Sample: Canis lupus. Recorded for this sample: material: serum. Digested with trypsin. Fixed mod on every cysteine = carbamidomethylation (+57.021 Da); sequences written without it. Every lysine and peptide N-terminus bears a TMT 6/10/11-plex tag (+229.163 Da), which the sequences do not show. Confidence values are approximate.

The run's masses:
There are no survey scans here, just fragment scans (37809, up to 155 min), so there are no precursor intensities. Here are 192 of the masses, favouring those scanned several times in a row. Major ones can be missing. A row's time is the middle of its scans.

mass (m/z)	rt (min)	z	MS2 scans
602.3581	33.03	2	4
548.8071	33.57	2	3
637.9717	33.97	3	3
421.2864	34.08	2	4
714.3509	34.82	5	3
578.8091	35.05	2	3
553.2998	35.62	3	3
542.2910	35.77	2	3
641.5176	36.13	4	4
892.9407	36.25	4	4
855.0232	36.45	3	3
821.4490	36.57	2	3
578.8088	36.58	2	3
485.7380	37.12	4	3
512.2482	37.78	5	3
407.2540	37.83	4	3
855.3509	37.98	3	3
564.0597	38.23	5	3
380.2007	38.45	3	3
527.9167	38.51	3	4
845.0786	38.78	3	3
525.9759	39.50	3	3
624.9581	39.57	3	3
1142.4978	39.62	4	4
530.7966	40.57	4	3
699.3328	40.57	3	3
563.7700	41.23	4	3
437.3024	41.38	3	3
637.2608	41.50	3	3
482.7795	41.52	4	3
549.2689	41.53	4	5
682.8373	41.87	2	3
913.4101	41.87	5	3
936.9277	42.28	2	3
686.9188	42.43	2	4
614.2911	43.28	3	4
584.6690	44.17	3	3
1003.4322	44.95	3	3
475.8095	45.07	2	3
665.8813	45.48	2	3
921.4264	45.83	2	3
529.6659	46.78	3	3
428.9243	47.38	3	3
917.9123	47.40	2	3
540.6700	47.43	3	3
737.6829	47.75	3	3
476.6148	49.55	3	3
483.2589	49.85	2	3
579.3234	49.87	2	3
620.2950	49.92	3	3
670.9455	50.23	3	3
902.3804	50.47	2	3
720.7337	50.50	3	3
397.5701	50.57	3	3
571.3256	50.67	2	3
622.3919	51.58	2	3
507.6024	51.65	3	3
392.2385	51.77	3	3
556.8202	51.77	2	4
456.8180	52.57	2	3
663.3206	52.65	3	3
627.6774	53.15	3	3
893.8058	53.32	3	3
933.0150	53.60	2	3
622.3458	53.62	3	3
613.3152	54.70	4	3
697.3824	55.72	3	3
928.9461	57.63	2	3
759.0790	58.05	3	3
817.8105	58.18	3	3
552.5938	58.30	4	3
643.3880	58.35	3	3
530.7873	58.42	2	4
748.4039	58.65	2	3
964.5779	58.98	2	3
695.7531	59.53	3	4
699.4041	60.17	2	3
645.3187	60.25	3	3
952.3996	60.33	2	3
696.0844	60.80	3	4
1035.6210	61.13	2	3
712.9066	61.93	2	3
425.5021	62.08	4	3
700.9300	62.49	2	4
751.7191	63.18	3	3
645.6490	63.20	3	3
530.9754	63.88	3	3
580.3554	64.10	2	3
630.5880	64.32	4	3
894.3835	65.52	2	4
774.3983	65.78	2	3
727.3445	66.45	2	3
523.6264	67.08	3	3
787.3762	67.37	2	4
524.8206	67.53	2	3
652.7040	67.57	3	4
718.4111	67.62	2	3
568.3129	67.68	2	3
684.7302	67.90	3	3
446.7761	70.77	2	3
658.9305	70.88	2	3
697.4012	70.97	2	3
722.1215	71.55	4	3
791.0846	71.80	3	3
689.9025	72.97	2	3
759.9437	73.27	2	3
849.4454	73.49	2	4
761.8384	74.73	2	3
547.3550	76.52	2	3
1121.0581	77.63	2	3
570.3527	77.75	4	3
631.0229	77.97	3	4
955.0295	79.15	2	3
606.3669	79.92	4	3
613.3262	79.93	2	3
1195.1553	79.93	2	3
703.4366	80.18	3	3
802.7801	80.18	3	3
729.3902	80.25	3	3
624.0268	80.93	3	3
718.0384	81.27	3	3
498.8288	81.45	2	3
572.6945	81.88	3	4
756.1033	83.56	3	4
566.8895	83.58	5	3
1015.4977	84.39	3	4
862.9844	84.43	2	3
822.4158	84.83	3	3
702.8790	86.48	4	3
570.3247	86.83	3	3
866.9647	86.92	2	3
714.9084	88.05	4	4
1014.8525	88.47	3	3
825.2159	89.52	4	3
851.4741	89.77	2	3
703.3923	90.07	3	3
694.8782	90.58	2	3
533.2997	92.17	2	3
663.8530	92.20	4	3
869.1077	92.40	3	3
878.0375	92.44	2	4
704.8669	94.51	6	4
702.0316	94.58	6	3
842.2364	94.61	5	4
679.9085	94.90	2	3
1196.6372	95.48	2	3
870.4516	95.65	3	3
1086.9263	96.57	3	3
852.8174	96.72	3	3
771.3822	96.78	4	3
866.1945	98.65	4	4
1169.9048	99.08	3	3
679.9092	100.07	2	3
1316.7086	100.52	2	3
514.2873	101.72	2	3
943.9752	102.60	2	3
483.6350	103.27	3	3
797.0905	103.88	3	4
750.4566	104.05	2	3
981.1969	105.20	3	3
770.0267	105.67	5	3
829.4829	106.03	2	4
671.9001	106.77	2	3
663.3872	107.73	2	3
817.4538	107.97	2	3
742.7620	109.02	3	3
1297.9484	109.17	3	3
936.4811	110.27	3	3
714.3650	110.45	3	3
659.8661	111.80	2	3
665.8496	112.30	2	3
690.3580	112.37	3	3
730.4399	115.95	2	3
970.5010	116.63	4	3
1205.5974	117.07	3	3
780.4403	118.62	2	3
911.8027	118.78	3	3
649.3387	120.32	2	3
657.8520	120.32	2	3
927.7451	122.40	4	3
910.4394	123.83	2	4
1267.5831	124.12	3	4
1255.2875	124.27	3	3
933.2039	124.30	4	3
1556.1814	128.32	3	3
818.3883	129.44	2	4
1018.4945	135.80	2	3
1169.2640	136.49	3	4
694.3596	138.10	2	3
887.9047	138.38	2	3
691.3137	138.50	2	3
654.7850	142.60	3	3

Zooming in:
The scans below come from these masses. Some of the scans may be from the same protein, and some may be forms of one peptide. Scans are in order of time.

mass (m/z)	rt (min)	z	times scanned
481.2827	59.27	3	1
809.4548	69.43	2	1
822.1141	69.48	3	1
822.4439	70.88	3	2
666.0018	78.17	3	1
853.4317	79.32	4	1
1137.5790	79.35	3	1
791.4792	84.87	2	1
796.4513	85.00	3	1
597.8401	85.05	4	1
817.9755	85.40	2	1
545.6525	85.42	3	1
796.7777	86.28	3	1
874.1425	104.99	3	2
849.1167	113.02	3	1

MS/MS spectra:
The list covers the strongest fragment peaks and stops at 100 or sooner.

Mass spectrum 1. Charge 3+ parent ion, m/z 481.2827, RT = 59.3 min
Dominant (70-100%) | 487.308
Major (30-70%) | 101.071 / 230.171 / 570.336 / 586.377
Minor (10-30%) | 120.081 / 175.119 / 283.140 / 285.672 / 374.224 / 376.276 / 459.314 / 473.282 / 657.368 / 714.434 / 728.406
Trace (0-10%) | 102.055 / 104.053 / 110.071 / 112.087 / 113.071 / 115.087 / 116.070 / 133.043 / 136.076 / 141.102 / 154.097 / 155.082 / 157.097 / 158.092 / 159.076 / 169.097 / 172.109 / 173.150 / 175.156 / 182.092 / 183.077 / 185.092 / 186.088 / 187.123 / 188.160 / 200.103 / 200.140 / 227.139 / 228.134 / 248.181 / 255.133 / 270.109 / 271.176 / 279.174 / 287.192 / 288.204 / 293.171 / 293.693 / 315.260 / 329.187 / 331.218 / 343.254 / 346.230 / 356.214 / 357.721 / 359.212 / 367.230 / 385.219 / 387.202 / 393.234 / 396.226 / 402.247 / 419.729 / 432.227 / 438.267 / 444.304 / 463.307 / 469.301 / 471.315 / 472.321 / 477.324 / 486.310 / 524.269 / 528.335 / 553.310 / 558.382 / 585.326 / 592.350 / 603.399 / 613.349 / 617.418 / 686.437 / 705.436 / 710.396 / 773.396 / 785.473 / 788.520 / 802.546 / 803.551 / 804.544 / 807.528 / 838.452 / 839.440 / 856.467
First choice: GSLVQASPANLR
ID confidence: secure
Other contenders: -
Annotated peaks: {"Imm-Q": 101.071, "Imm-R-17": 112.087, "int. PA-28": 141.102, "int. SP-28": 157.097, "y1-17": 158.092, "int. AS": 159.076, "int. PA": 169.097, "int. QA-28": 172.109, "y1": 175.119, "int. SP": 185.092, "int. AN": 186.088, "int. QA": 200.103, "int. VQ-28": 200.140, "int. VQ": 228.134, "tag ion": 230.171, "y2-17": 271.176, "int. PAN": 283.140, "y5^2": 285.672, "b1": 287.192, "y2": 288.204, "y6^2": 329.187, "a2": 346.230, "b2-18": 356.214, "b2": 374.224, "y3-17": 385.219, "int. PANL": 396.226, "y3": 402.247, "y8-18^2": 419.729, "a3": 459.314, "b3-18": 469.301, "y4": 473.282, "b3": 487.308, "y5-17": 553.310, "a4": 558.382, "y5": 570.336, "b4": 586.377, "y6": 657.368, "a5": 686.437, "y7-18": 710.396, "b5": 714.434, "y7": 728.406, "b6": 785.473, "y8-18": 838.452, "y8-17": 839.440, "y8": 856.467}

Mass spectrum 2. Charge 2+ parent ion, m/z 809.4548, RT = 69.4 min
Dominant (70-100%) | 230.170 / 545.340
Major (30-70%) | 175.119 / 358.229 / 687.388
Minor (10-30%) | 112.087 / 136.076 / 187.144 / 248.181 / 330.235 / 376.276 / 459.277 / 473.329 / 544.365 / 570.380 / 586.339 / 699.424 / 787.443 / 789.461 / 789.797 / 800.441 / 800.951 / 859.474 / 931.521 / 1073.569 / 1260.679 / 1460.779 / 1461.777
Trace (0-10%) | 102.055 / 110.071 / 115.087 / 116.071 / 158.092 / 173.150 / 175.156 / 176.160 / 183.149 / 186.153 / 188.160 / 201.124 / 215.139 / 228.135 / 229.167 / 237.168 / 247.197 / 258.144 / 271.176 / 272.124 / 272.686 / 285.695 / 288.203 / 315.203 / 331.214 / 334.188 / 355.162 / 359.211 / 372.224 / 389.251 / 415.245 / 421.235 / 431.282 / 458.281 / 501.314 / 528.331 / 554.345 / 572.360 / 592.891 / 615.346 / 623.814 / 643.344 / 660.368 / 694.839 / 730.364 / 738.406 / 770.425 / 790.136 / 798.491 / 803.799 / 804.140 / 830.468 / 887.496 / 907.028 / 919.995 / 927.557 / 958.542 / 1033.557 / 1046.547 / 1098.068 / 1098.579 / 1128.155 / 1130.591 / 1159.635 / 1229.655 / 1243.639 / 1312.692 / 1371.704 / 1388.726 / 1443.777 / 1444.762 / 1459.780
First choice: QTLDTAVDGVTIR
ID confidence: secure
Other contenders: -
Annotated peaks: {"Imm-R-17": 112.087, "y1-17": 158.092, "y1": 175.119, "int. TL-28": 187.144, "int. VT": 201.124, "int. TL": 215.139, "tag ion": 230.170, "int. GVT": 258.144, "y2-17": 271.176, "int. VDG": 272.124, "y2": 288.203, "a1": 330.235, "b1": 358.229, "y3-17": 372.224, "y3": 389.251, "a2": 431.282, "b2": 459.277, "a3": 544.365, "y5": 545.340, "b3-18": 554.345, "b3": 572.360, "y6-17": 643.344, "y6": 660.368, "b4": 687.388, "b5-18": 770.425, "parent-18^2": 800.441, "y8": 830.468, "b6": 859.474, "y9": 931.521, "b7": 958.542, "y10": 1046.547, "b8": 1073.569, "b9": 1130.591, "y11": 1159.635, "b10": 1229.655, "y12": 1260.679, "b11-18": 1312.692, "b12": 1443.777}

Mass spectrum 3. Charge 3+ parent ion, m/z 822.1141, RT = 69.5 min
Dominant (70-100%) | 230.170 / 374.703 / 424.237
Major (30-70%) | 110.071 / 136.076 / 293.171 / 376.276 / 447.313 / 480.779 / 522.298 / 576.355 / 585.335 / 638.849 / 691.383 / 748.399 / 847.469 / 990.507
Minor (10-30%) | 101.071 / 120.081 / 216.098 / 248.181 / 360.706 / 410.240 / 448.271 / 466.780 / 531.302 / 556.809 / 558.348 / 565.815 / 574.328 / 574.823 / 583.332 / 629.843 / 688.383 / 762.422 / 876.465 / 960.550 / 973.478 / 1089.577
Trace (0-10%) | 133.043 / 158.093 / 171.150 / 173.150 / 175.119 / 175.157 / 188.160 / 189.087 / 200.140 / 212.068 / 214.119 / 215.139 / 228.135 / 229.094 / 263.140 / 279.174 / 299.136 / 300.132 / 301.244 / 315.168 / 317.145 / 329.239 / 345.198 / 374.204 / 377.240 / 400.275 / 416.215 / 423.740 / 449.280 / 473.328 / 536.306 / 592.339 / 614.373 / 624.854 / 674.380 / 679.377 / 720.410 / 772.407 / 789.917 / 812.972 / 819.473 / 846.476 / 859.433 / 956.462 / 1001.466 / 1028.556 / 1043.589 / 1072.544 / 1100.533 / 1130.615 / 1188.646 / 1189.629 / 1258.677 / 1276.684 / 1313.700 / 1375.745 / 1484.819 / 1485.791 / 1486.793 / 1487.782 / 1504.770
First choice: FAHYVITSQVVNNADEAK
ID confidence: secure
Other contenders: -
Annotated peaks: {"Imm-Q": 101.071, "Imm-H": 110.071, "Imm-F": 120.081, "Imm-Y": 136.076, "int. TS": 189.087, "int. QV-28": 200.140, "int. VN": 214.119, "int. IT": 215.139, "int. SQ": 216.098, "int. QV": 228.135, "int. NN": 229.094, "tag ion": 230.170, "int. YV": 263.140, "b3^2": 293.171, "int. TSQ-18": 299.136, "int. NNA": 300.132, "int. SQV": 315.168, "int. TSQ": 317.145, "b4^2": 374.703, "y1": 376.276, "b1": 377.240, "int. TSQV": 416.215, "b5^2": 424.237, "y2": 447.313, "b6^2": 480.779, "b7-18^2": 522.298, "b7^2": 531.302, "y3-18": 558.348, "b8-18^2": 565.815, "b8^2": 574.823, "y3": 576.355, "b3": 585.335, "b9-18^2": 629.843, "b9^2": 638.849, "b10-18^2": 679.377, "b10^2": 688.383, "y4": 691.383, "b4": 748.399, "y5": 762.422, "a5": 819.473, "b5": 847.469, "y6-17": 859.433, "y6": 876.465, "b6": 960.550, "y7-17": 973.478, "y7": 990.507, "b7-18": 1043.589, "y8-17": 1072.544, "y8": 1089.577, "b8-18": 1130.615, "y9": 1188.646, "b9-18": 1258.677, "b9": 1276.684, "b10": 1375.745, "y12": 1504.770}

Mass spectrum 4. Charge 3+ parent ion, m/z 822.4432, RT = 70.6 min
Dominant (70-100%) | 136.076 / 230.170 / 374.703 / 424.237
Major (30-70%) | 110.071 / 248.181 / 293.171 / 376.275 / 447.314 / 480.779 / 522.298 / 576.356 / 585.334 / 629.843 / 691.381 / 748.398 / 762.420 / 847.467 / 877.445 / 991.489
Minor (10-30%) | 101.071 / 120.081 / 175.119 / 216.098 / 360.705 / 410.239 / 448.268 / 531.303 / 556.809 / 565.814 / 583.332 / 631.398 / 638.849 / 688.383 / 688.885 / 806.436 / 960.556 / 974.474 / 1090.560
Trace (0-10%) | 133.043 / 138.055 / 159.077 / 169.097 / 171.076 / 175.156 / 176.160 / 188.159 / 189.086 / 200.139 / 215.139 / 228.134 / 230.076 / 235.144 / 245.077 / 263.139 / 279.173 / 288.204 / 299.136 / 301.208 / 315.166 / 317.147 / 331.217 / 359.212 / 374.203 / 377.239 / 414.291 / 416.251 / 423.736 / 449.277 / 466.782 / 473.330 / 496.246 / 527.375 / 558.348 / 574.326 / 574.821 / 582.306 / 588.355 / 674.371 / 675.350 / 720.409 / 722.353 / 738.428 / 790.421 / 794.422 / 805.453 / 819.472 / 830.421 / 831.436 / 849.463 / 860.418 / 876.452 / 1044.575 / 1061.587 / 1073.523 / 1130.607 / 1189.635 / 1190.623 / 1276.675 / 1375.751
Compared with scan 3, this peptide measures about 0.99 Da heavier. Recurring here: that scan's b9^2, b10, b10^2, y1, y2, y3, y4 and y5. Moved by the same mass: that scan's y6 to 877.445, y7 to 991.489, y8 to 1090.560, y9 to 1189.635.
First choice: FAHYVITSQVVNN[Deamidated]ADEAK
ID confidence: secure
Other contenders: -
Annotated peaks: {"Imm-Q": 101.071, "Imm-H": 110.071, "Imm-F": 120.081, "Imm-Y": 136.076, "int. TS-18": 171.076, "int. TS": 189.086, "int. QV-28": 200.139, "int. IT": 215.139, "int. SQ": 216.098, "int. QV": 228.134, "int. NN[Deamidated]": 230.076, "tag ion": 230.170, "int. YV-28": 235.144, "int. DE": 245.077, "int. YV": 263.139, "b3^2": 293.171, "int. TSQ-18": 299.136, "int. SQV": 315.166, "int. TSQ": 317.147, "b4^2": 374.703, "y1": 376.275, "b1": 377.239, "b5^2": 424.237, "y2": 447.314, "b6^2": 480.779, "y7^2": 496.246, "b7-18^2": 522.298, "b7^2": 531.303, "y3-18": 558.348, "b8-18^2": 565.814, "b8^2": 574.821, "y3": 576.356, "b3": 585.334, "b9-18^2": 629.843, "b9^2": 638.849, "b10^2": 688.383, "b10^2 isotope": 688.885, "y4": 691.381, "b4": 748.398, "y5": 762.420, "a5": 819.472, "b5": 847.467, "y6-17": 860.418, "y6": 877.445, "b6": 960.556, "y7": 991.489, "y8-17": 1073.523, "y8": 1090.560, "y9": 1189.635, "b10": 1375.751}

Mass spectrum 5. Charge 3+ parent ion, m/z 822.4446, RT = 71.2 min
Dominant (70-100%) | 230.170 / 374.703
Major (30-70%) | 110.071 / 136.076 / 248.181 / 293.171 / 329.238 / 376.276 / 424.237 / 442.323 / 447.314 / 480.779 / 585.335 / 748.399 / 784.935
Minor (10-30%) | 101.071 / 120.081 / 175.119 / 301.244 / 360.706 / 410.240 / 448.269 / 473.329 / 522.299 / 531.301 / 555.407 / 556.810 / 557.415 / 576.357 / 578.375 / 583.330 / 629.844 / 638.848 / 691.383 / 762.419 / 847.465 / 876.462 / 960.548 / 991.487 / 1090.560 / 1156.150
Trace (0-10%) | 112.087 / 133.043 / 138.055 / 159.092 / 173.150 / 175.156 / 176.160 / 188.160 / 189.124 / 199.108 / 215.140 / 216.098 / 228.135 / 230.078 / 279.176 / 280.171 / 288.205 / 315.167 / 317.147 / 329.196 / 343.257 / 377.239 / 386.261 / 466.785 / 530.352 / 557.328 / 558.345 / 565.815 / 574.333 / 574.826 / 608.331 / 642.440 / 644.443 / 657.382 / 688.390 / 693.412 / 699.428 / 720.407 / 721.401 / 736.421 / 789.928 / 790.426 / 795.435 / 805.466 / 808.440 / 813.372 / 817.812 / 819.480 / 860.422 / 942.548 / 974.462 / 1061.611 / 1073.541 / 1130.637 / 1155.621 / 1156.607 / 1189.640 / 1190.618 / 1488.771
The same precursor as scan 4. A modification may sit on another residue here, which would move the fragments between the two sites. The peaks in common include scan 4's b10^2, y1, y2, y3, y4, y5, y7 and y8.
First choice: FAHYVITSQVVN[Deamidated]NADEAK
ID confidence: probable
Other contenders: -
Annotated peaks: {"Imm-Q": 101.071, "Imm-H": 110.071, "Imm-F": 120.081, "Imm-Y": 136.076, "int. IT": 215.140, "int. SQ": 216.098, "int. QV": 228.135, "int. N[Deamidated]N": 230.078, "tag ion": 230.170, "y3-17^2": 280.171, "b3^2": 293.171, "int. SQV": 315.167, "int. TSQ": 317.147, "b4^2": 374.703, "y1": 376.276, "b1": 377.239, "b5^2": 424.237, "y2": 447.314, "b6^2": 480.779, "b7-18^2": 522.299, "b7^2": 531.301, "y3-18": 558.345, "b8-18^2": 565.815, "y3": 576.357, "b3": 585.335, "b9-18^2": 629.844, "b9^2": 638.848, "b10^2": 688.390, "y4": 691.383, "a4": 720.407, "b4": 748.399, "y5": 762.419, "b12^2": 795.435, "b5": 847.465, "y6": 876.462, "b6-18": 942.548, "b6": 960.548, "y7-17": 974.462, "y7": 991.487, "y8-17": 1073.541, "y8": 1090.560}

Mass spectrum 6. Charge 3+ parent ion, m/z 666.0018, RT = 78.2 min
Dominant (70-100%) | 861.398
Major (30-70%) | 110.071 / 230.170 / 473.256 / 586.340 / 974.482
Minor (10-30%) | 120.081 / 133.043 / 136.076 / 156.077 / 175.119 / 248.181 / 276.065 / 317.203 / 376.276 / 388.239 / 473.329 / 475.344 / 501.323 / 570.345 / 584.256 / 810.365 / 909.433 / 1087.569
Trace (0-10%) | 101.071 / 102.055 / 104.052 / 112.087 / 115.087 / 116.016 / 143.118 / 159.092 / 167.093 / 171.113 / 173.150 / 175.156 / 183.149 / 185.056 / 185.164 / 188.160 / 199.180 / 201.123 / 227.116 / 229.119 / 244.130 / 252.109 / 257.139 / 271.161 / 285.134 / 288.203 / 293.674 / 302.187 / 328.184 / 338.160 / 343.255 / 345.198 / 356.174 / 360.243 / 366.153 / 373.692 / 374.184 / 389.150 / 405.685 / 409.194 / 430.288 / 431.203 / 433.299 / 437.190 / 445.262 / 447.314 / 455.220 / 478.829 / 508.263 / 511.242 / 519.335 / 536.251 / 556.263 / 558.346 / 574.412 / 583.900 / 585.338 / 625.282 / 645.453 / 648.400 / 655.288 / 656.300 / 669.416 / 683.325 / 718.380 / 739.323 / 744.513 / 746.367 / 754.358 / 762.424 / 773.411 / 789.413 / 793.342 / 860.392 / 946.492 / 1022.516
First choice: DQLCDLLVANNHFAH
ID confidence: secure
Other contenders: -
Annotated peaks: {"Imm-Q": 101.071, "Imm-H": 110.071, "Imm-F": 120.081, "Imm-C(cam)": 133.043, "int. VA-28": 143.118, "y1": 156.077, "int. VA": 171.113, "int. DL-28": 201.123, "y2": 227.116, "int. DL": 229.119, "tag ion": 230.170, "int. NH": 252.109, "int. HF-28": 257.139, "int. CD": 276.065, "int. HF": 285.134, "a1": 317.203, "b1": 345.198, "y3-18": 356.174, "int. NNH": 366.153, "y3": 374.184, "int. LCD": 389.150, "y7^2": 405.685, "int. ANNH": 437.190, "a2": 445.262, "y8^2": 455.220, "b2": 473.256, "y4": 511.242, "a3": 558.346, "b3": 586.340, "y5": 625.282, "a4": 718.380, "y6": 739.323, "b4": 746.367, "y7-17": 793.342, "y7": 810.365, "b5": 861.398, "y8": 909.433, "a6": 946.492, "b6": 974.482, "y9": 1022.516, "b7": 1087.569}

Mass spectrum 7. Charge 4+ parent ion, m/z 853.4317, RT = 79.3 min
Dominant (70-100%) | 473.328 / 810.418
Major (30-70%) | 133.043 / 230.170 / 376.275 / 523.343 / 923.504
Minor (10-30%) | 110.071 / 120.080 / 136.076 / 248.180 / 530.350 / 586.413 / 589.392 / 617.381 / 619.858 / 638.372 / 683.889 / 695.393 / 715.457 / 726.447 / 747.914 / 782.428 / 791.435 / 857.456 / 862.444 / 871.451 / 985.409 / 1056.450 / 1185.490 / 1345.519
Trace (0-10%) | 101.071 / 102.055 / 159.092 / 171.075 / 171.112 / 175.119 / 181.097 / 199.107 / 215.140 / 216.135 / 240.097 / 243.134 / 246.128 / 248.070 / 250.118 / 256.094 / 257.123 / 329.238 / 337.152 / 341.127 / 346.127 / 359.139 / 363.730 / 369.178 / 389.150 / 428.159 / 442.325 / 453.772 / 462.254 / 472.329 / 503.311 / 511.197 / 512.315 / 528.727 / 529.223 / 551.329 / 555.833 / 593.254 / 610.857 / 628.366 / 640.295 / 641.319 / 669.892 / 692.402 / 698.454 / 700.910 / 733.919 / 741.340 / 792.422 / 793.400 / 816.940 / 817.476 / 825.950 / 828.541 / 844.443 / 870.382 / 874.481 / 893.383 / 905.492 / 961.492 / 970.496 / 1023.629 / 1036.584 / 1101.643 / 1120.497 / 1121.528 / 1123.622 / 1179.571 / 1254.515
First choice: VLFHPTVSQQQSCPTCSTSLLN[Deamidated]GDFK
ID confidence: secure
Other contenders: -
Annotated peaks: {"Imm-Q": 101.071, "Imm-H": 110.071, "Imm-F": 120.080, "Imm-C(cam)": 133.043, "int. PT-28": 171.112, "int. PT-18": 181.097, "int. PT": 199.107, "tag ion": 230.170, "int. SC": 248.070, "int. QQ": 257.123, "b1": 329.238, "int. CPT-18": 341.127, "int. CPT": 359.139, "b4^2": 363.730, "y1": 376.275, "b2": 442.325, "b6-18^2": 453.772, "y6^2": 462.254, "b7-18^2": 503.311, "b7^2": 512.315, "y2": 523.343, "b8^2": 555.833, "b3": 589.392, "b9-18^2": 610.857, "b9^2": 619.858, "y3": 638.372, "b10^2": 683.889, "y4": 695.393, "a4": 698.454, "b4": 726.447, "b11^2": 747.914, "b12-18^2": 782.428, "b12^2": 791.435, "y5-18": 792.422, "y5-17": 793.400, "y5": 810.418, "b13-18^2": 862.444, "b13^2": 871.451, "y6-18": 905.492, "y6": 923.504, "b15-18^2": 961.492, "b15^2": 970.496, "b7": 1023.629, "y7": 1036.584, "y8": 1123.622, "b19-17^2": 1179.571}

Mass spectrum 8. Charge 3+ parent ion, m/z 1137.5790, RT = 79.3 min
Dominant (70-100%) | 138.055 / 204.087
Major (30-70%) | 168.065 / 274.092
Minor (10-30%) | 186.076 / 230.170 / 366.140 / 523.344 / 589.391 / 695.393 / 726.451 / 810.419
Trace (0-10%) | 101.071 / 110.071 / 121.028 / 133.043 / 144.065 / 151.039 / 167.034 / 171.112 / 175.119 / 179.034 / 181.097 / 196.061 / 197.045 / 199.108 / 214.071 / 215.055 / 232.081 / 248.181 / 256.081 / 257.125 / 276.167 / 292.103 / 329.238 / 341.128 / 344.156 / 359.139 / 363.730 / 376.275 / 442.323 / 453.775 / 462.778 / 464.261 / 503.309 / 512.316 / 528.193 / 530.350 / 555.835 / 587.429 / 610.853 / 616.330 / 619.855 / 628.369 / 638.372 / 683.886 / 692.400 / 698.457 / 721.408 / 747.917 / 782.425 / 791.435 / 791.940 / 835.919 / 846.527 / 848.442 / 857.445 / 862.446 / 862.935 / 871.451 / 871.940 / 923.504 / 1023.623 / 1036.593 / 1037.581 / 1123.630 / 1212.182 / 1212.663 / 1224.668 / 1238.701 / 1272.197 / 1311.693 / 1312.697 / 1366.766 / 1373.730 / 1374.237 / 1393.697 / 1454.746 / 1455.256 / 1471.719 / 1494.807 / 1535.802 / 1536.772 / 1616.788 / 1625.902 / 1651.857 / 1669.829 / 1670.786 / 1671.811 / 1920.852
The same neutral mass as scan 7, at another charge and at about the same time. Recurring here: scan 7's y1, y2, y3, y4, y5, y6, y7 and y8.
First choice: VLFHPTVSQQQSCPTCSTSLLN[Deamidated]GDFK
ID confidence: secure
Other contenders: -
Annotated peaks: {"Imm-Q": 101.071, "Imm-H": 110.071, "Imm-C(cam)": 133.043, "tag ion": 230.170, "b1": 329.238, "int. CPT-18": 341.128, "int. SQQ": 344.156, "int. CPT": 359.139, "b4^2": 363.730, "y1": 376.275, "b2": 442.323, "b6-18^2": 453.775, "b6^2": 462.778, "b7-18^2": 503.309, "b7^2": 512.316, "y2": 523.344, "b8^2": 555.835, "b3": 589.391, "b9-18^2": 610.853, "b9^2": 619.855, "y3": 638.372, "b10^2": 683.886, "y4": 695.393, "a4": 698.457, "b4": 726.451, "b11^2": 747.917, "b12-18^2": 782.425, "b12^2": 791.435, "b12^2 isotope": 791.940, "y5": 810.419, "b13-18^2": 862.446, "b13-17^2": 862.935, "b13^2": 871.451, "y6": 923.504, "b7": 1023.623, "y7": 1036.593, "y8": 1123.630, "y9": 1224.668, "b9": 1238.701, "y10": 1311.693, "y10 isotope": 1312.697, "b10": 1366.766, "y11": 1471.719, "b11": 1494.807, "y13": 1669.829}

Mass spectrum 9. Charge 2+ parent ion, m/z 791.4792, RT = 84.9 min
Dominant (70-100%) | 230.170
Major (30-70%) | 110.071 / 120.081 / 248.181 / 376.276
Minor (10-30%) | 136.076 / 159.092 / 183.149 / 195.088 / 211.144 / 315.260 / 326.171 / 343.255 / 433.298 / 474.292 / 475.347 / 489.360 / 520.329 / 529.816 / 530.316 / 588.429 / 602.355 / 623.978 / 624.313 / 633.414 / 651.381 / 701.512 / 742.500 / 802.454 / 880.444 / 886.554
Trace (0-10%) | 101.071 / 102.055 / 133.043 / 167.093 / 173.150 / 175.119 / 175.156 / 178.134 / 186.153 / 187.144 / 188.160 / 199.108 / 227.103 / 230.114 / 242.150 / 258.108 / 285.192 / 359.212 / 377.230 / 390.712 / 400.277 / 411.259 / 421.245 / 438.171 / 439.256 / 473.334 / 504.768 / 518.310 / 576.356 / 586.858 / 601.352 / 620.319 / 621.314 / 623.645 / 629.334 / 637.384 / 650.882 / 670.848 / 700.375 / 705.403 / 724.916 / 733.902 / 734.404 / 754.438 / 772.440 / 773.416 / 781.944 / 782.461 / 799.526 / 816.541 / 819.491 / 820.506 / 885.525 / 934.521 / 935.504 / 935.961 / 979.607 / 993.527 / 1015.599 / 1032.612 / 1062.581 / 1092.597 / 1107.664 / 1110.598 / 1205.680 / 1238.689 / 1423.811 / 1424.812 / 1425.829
First choice: LMQYDIVIK selected as M+1
ID confidence: secure
Other contenders: -
Annotated peaks: {"Imm-Q": 101.071, "Imm-Y": 136.076, "tag ion": 230.170, "a1": 315.260, "b1": 343.255, "y1": 376.276, "b2": 474.292, "y2": 489.360, "y3": 588.429, "b3": 602.355, "y4": 701.512, "parent-17^2": 782.461, "y5": 816.541, "b5": 880.444, "y6": 979.607, "b6": 993.527, "b7": 1092.597, "y7": 1107.664, "b8": 1205.680}

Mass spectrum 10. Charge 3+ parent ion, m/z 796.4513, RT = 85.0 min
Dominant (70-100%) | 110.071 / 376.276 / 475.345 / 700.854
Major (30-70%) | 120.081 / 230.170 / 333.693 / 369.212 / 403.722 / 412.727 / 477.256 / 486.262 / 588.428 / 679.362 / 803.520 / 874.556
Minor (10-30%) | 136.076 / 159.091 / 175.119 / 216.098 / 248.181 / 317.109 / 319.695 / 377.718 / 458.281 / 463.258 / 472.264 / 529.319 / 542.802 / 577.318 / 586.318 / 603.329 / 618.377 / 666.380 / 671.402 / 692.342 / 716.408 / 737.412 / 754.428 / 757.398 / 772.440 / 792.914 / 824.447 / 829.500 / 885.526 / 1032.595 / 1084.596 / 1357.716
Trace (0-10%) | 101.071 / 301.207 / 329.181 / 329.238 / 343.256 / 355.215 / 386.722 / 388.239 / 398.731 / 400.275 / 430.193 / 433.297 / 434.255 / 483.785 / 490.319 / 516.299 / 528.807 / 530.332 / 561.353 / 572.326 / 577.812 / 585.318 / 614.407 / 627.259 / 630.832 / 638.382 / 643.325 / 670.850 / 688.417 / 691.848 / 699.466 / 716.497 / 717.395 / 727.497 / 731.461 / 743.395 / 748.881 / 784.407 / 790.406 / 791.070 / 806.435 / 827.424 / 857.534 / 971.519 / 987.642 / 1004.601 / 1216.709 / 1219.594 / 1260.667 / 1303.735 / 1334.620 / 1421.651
First choice: LDAHASFLSNDLASQLVK
ID confidence: secure
Other contenders: -
Annotated peaks: {"Imm-Q": 101.071, "Imm-H": 110.071, "Imm-F": 120.081, "int. SQ": 216.098, "tag ion": 230.170, "int. SND": 317.109, "int. SQL": 329.181, "b4^2": 333.693, "b1": 343.256, "b5^2": 369.212, "y1": 376.276, "b6-18^2": 403.722, "b6^2": 412.727, "int. LSND": 430.193, "b2": 458.281, "y2": 475.345, "b7-18^2": 477.256, "b7^2": 486.262, "b3": 529.319, "b8^2": 542.802, "b9-18^2": 577.318, "b9^2": 586.318, "y3": 588.428, "a4": 638.382, "b4": 666.380, "b11-18^2": 691.848, "b11-17^2": 692.342, "y4-17": 699.466, "b11^2": 700.854, "b5": 737.412, "b12-17^2": 748.881, "b12^2": 757.398, "b13-17^2": 784.407, "b13^2": 792.914, "y5": 803.520, "b6-18": 806.435, "b6": 824.447, "b14-18^2": 827.424, "y6-17": 857.534, "y6": 874.556, "b7": 971.519, "y7": 987.642, "b8": 1084.596, "y9": 1216.709, "y10": 1303.735}

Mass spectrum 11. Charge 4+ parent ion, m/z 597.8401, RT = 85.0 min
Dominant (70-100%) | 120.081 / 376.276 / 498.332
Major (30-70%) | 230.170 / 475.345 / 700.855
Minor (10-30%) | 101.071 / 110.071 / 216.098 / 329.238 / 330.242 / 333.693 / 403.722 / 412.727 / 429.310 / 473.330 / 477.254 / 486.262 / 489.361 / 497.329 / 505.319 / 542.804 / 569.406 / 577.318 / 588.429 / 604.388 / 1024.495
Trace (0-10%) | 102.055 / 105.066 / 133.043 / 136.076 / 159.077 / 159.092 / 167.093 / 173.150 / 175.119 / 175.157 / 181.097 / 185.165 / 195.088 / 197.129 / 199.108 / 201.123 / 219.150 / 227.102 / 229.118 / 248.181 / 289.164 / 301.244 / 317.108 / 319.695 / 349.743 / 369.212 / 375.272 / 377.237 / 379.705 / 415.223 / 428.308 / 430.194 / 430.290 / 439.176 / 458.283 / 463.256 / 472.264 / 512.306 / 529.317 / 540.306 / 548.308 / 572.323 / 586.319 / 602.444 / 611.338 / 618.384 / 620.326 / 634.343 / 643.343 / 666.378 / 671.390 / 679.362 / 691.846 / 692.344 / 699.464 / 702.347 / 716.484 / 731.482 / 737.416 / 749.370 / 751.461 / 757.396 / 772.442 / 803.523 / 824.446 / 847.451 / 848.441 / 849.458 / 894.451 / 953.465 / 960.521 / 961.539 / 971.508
First choice: LDAHASFLSNDLASQLVK selected as M+1
ID confidence: secure
Other contenders: -
Annotated peaks: {"Imm-Q": 101.071, "Imm-H": 110.071, "Imm-F": 120.081, "int. AS": 159.077, "int. LS": 201.123, "int. SQ": 216.098, "int. DL": 229.118, "tag ion": 230.170, "int. SND": 317.108, "b4^2": 333.693, "b5^2": 369.212, "y1": 376.276, "b6-18^2": 403.722, "b6^2": 412.727, "int. LSND": 430.194, "a2": 430.290, "b2": 458.283, "y2": 475.345, "b7-18^2": 477.254, "b7^2": 486.262, "b3": 529.317, "b8^2": 542.804, "b9-18^2": 577.318, "b9^2": 586.319, "y3": 588.429, "b10^2": 643.343, "b4": 666.378, "b11-18^2": 691.846, "b11-17^2": 692.344, "y4-17": 699.464, "b11^2": 700.855, "y4": 716.484, "b5": 737.416, "b12^2": 757.396, "y5": 803.523, "b6": 824.446, "b7": 971.508}

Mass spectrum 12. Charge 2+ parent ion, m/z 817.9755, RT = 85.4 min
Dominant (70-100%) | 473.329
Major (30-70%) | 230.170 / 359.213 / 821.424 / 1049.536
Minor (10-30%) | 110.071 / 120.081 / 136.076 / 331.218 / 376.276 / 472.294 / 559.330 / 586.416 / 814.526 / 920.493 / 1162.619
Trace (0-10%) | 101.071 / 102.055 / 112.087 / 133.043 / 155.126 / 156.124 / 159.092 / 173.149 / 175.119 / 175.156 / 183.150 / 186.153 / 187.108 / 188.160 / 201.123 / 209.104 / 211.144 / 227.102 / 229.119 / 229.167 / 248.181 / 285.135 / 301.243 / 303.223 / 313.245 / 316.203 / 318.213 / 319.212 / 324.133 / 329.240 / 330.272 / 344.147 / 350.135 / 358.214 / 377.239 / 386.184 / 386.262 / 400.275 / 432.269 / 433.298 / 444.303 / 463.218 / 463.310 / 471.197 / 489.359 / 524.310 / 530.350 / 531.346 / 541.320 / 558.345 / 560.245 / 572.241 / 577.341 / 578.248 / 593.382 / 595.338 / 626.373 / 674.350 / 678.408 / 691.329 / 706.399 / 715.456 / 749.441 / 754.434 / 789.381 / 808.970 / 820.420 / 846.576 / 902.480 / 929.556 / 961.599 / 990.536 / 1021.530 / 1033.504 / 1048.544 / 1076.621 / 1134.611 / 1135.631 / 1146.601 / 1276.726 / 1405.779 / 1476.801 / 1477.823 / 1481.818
First choice: EISFDVEIPK
ID confidence: secure
Other contenders: -
Annotated peaks: {"Imm-E": 102.055, "Imm-F": 120.081, "int. IP-28": 183.150, "int. IS": 201.123, "int. IP": 211.144, "int. VE": 229.119, "tag ion": 230.170, "a1": 331.218, "int. DVE": 344.147, "int. SFD": 350.135, "b1": 359.213, "y1": 376.276, "a2": 444.303, "int. ISFD": 463.218, "b2": 472.294, "y2": 473.329, "b3-18": 541.320, "b3": 559.330, "y3": 586.416, "b4": 706.399, "y4": 715.456, "parent-18^2": 808.970, "y5": 814.526, "b5": 821.424, "b6-18": 902.480, "b6": 920.493, "y6": 929.556, "b7": 1049.536, "y7": 1076.621, "b8": 1162.619, "y9": 1276.726}

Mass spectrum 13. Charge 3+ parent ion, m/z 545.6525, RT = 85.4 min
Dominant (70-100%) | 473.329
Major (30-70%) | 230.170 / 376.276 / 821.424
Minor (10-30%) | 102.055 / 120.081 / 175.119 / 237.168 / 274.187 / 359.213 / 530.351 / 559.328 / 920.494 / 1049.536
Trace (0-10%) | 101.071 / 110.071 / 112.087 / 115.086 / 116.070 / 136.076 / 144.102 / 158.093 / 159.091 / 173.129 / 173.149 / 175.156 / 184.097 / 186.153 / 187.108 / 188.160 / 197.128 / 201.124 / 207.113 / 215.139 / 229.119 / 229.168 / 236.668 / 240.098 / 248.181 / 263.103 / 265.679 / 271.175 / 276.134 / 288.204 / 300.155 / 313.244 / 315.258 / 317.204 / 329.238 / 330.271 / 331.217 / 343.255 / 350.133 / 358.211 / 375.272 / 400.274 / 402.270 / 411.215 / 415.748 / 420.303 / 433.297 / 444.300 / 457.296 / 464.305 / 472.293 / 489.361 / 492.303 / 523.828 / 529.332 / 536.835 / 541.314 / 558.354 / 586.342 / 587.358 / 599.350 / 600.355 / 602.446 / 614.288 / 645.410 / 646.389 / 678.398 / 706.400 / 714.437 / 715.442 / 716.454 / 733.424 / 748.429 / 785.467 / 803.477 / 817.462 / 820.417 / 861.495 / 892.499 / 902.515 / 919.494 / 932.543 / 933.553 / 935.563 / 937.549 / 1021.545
Same neutral mass as scan 12, in a different charge state and at about the same time. Recurring here: scan 12's b2, b3, b4, b5, b6, b7, y1 and y2.
First choice: EISFDVEIPK
ID confidence: secure
Other contenders: -
Annotated peaks: {"Imm-E": 102.055, "Imm-F": 120.081, "int. IS-28": 173.129, "int. IS": 201.124, "int. VE": 229.119, "tag ion": 230.170, "y2^2": 237.168, "int. FD": 263.103, "a1": 331.217, "int. SFD": 350.133, "b1": 359.213, "y1": 376.276, "a2": 444.300, "b2": 472.293, "y2": 473.329, "b3-18": 541.314, "b3": 559.328, "a4": 678.398, "b4": 706.400, "b5": 821.424, "a6": 892.499, "b6": 920.494, "a7": 1021.545, "b7": 1049.536}

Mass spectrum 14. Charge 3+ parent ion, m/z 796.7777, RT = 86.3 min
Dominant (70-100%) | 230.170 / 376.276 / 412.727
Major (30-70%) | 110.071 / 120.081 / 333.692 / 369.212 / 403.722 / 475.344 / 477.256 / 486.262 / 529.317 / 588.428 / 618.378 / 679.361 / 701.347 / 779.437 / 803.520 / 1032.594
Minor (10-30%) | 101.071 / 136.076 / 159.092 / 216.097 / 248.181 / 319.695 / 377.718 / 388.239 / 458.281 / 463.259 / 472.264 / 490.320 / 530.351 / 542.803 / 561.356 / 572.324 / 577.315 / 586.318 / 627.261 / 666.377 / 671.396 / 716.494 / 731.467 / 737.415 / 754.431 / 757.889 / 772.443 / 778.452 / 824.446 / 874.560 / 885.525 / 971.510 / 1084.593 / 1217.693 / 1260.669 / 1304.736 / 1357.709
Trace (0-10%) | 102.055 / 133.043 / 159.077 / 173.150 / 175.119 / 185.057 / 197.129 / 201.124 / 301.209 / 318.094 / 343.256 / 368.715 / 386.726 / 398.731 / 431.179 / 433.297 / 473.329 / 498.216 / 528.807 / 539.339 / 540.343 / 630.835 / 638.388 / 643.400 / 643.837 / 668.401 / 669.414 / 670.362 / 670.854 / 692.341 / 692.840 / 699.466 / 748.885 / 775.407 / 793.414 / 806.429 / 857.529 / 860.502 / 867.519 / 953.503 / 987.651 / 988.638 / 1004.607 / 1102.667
Compared with scan 10, this peptide measures about 0.98 Da heavier. The peaks in common include that scan's b8, b8^2, b9^2, y1, y2, y3, y5 and y6. Moved by the same mass, divided by the ion's charge: that scan's b11^2 to 701.347, b12^2 to 757.889, b13^2 to 793.414, y9 to 1217.693, y10 to 1304.736.
First choice: LDAHASFLSN[Deamidated]DLASQLVK
ID confidence: secure
Other contenders: -
Annotated peaks: {"Imm-Q": 101.071, "Imm-H": 110.071, "Imm-F": 120.081, "int. AS": 159.077, "int. LS": 201.124, "int. SQ": 216.097, "tag ion": 230.170, "int. SN[Deamidated]D": 318.094, "b4^2": 333.692, "b1": 343.256, "b5^2": 369.212, "y1": 376.276, "b6-18^2": 403.722, "b6^2": 412.727, "int. LSN[Deamidated]D": 431.179, "b2": 458.281, "y2": 475.344, "b7-18^2": 477.256, "b7^2": 486.262, "b3": 529.317, "b8^2": 542.803, "b9-18^2": 577.315, "b9^2": 586.318, "y3": 588.428, "b10^2": 643.837, "b4": 666.377, "b11-18^2": 692.341, "b11-17^2": 692.840, "y4-17": 699.466, "b11^2": 701.347, "y4": 716.494, "b5": 737.415, "b12-18^2": 748.885, "b12^2": 757.889, "b13^2": 793.414, "y5": 803.520, "b6-18": 806.429, "b6": 824.446, "y6-17": 857.529, "y6": 874.560, "b7-18": 953.503, "b7": 971.510, "b8": 1084.593, "y8": 1102.667, "y9": 1217.693, "y10": 1304.736}

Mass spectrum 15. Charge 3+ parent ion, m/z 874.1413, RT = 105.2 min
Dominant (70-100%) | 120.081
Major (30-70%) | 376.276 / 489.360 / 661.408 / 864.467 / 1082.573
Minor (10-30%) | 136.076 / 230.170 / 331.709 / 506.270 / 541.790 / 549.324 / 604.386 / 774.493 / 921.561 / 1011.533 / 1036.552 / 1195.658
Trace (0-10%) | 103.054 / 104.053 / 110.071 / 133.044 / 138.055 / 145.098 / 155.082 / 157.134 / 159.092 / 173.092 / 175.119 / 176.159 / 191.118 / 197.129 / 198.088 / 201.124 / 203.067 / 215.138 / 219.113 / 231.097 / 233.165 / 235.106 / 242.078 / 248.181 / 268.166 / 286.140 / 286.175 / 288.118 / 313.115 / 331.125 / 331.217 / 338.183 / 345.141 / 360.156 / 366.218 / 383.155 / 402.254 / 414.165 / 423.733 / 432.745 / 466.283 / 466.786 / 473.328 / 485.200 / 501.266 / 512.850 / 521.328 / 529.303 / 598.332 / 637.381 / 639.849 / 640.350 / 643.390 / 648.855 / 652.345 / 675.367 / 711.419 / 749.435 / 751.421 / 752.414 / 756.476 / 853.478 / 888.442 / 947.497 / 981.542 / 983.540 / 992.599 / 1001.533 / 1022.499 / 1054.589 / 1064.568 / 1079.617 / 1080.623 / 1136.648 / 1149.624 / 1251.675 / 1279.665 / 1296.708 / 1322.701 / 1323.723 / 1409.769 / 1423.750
First choice: TAFISDFAITADGSAFIGDIK selected as M+2
ID confidence: secure
Other contenders: -
Annotated peaks: {"Imm-F": 120.081, "int. TA-28": 145.098, "int. TA-18": 155.082, "int. TA": 173.092, "int. AF-28": 191.118, "int. IT-18": 197.129, "int. IS": 201.124, "int. SD": 203.067, "int. IT": 215.138, "int. AF": 219.113, "tag ion": 230.170, "int. AIT-18": 268.166, "int. IGD": 286.140, "int. AIT": 286.175, "int. TAD": 288.118, "int. ADGS": 331.125, "b1": 331.217, "int. TADG": 345.141, "y1": 376.276, "b2": 402.254, "y2": 489.360, "a3": 521.328, "b3": 549.324, "y3": 604.386, "y4": 661.408, "b5": 749.435, "y5-18": 756.476, "y5": 774.493, "b6": 864.467, "y6": 921.561, "a7": 983.540, "y7": 992.599, "b7": 1011.533, "b8-18": 1064.568, "b8": 1082.573, "y9": 1136.648, "b9": 1195.658, "y10": 1251.675, "b10": 1296.708, "y11": 1322.701, "y12": 1423.750}

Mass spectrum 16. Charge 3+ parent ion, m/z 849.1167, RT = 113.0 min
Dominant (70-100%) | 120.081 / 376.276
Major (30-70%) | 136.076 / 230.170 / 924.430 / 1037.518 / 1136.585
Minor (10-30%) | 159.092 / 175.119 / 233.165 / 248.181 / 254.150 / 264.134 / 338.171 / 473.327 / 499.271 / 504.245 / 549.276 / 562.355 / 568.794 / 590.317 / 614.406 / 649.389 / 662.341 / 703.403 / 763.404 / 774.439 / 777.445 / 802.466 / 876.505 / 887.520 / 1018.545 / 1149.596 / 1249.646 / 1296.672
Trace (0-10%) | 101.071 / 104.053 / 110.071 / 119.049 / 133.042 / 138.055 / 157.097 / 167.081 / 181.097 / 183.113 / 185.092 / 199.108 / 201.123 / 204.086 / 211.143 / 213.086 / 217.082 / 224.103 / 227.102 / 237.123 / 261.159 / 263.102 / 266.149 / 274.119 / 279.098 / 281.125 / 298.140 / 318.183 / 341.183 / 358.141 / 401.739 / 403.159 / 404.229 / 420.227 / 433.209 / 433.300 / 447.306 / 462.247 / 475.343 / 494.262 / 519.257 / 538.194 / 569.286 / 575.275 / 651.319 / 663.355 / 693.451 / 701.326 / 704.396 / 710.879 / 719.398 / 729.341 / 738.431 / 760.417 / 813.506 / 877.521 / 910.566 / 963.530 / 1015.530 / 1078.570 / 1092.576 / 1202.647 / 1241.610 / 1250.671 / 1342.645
First choice: PGDYFDLVLFGSEVQSWK
ID confidence: secure
Other contenders: -
Annotated peaks: {"Imm-Q": 101.071, "Imm-F": 120.081, "Imm-Y": 136.076, "Imm-W": 159.092, "int. SE": 217.082, "tag ion": 230.170, "int. LF-28": 233.165, "int. LF": 261.159, "int. FD": 263.102, "int. SW": 274.119, "int. DY": 279.098, "int. LFG": 318.183, "y1": 376.276, "b3": 499.271, "y2": 562.355, "y3": 649.389, "b4": 662.341, "y4-17": 760.417, "y4": 777.445, "y12-18^2": 802.466, "y5": 876.505, "b6": 924.430, "y15-17^2": 1015.530, "b7": 1037.518, "y7": 1092.576, "b8": 1136.585, "y8": 1149.596, "b9": 1249.646, "y9": 1296.672}

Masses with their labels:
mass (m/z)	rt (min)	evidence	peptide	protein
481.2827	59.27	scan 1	GSLVQASPANLR	ITIH1
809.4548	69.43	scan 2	QTLDTAVDGVTIR	ITIH1
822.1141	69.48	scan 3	FAHYVITSQVVNNADEAK	ITIH1
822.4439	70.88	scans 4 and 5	FAHYVITSQVVNN[Deamidated]ADEAK	ITIH1
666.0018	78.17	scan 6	DQLCDLLVANNHFAH	ITIH1
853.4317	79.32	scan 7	VLFHPTVSQQQSCPTCSTSLLN[Deamidated]GDFK	ITIH1
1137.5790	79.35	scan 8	VLFHPTVSQQQSCPTCSTSLLN[Deamidated]GDFK	ITIH1
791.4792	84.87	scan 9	LMQYDIVIK selected as M+1	ITIH1
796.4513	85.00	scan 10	LDAHASFLSNDLASQLVK	ITIH1
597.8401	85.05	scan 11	LDAHASFLSNDLASQLVK selected as M+1	ITIH1
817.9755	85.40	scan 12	EISFDVEIPK	ITIH1
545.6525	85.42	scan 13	EISFDVEIPK	ITIH1
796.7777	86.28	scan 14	LDAHASFLSN[Deamidated]DLASQLVK	ITIH1
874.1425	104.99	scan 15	TAFISDFAITADGSAFIGDIK selected as M+2	ITIH1
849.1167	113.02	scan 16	PGDYFDLVLFGSEVQSWK	ITIH1

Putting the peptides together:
- Scans 1, 2, 3, 4, 5, 6, 7, 8, 9, 10, 11, 12, 13, 14, 15 and 16: 10 peptides of Inter-alpha-trypsin inhibitor heavy chain H1 (ITIH1, A0A8I3Q1V1). These scans cover residues 41-53, 65-113, 171-179, 204-221, 231-256, 264-278 and 323-352 of its 910 residues.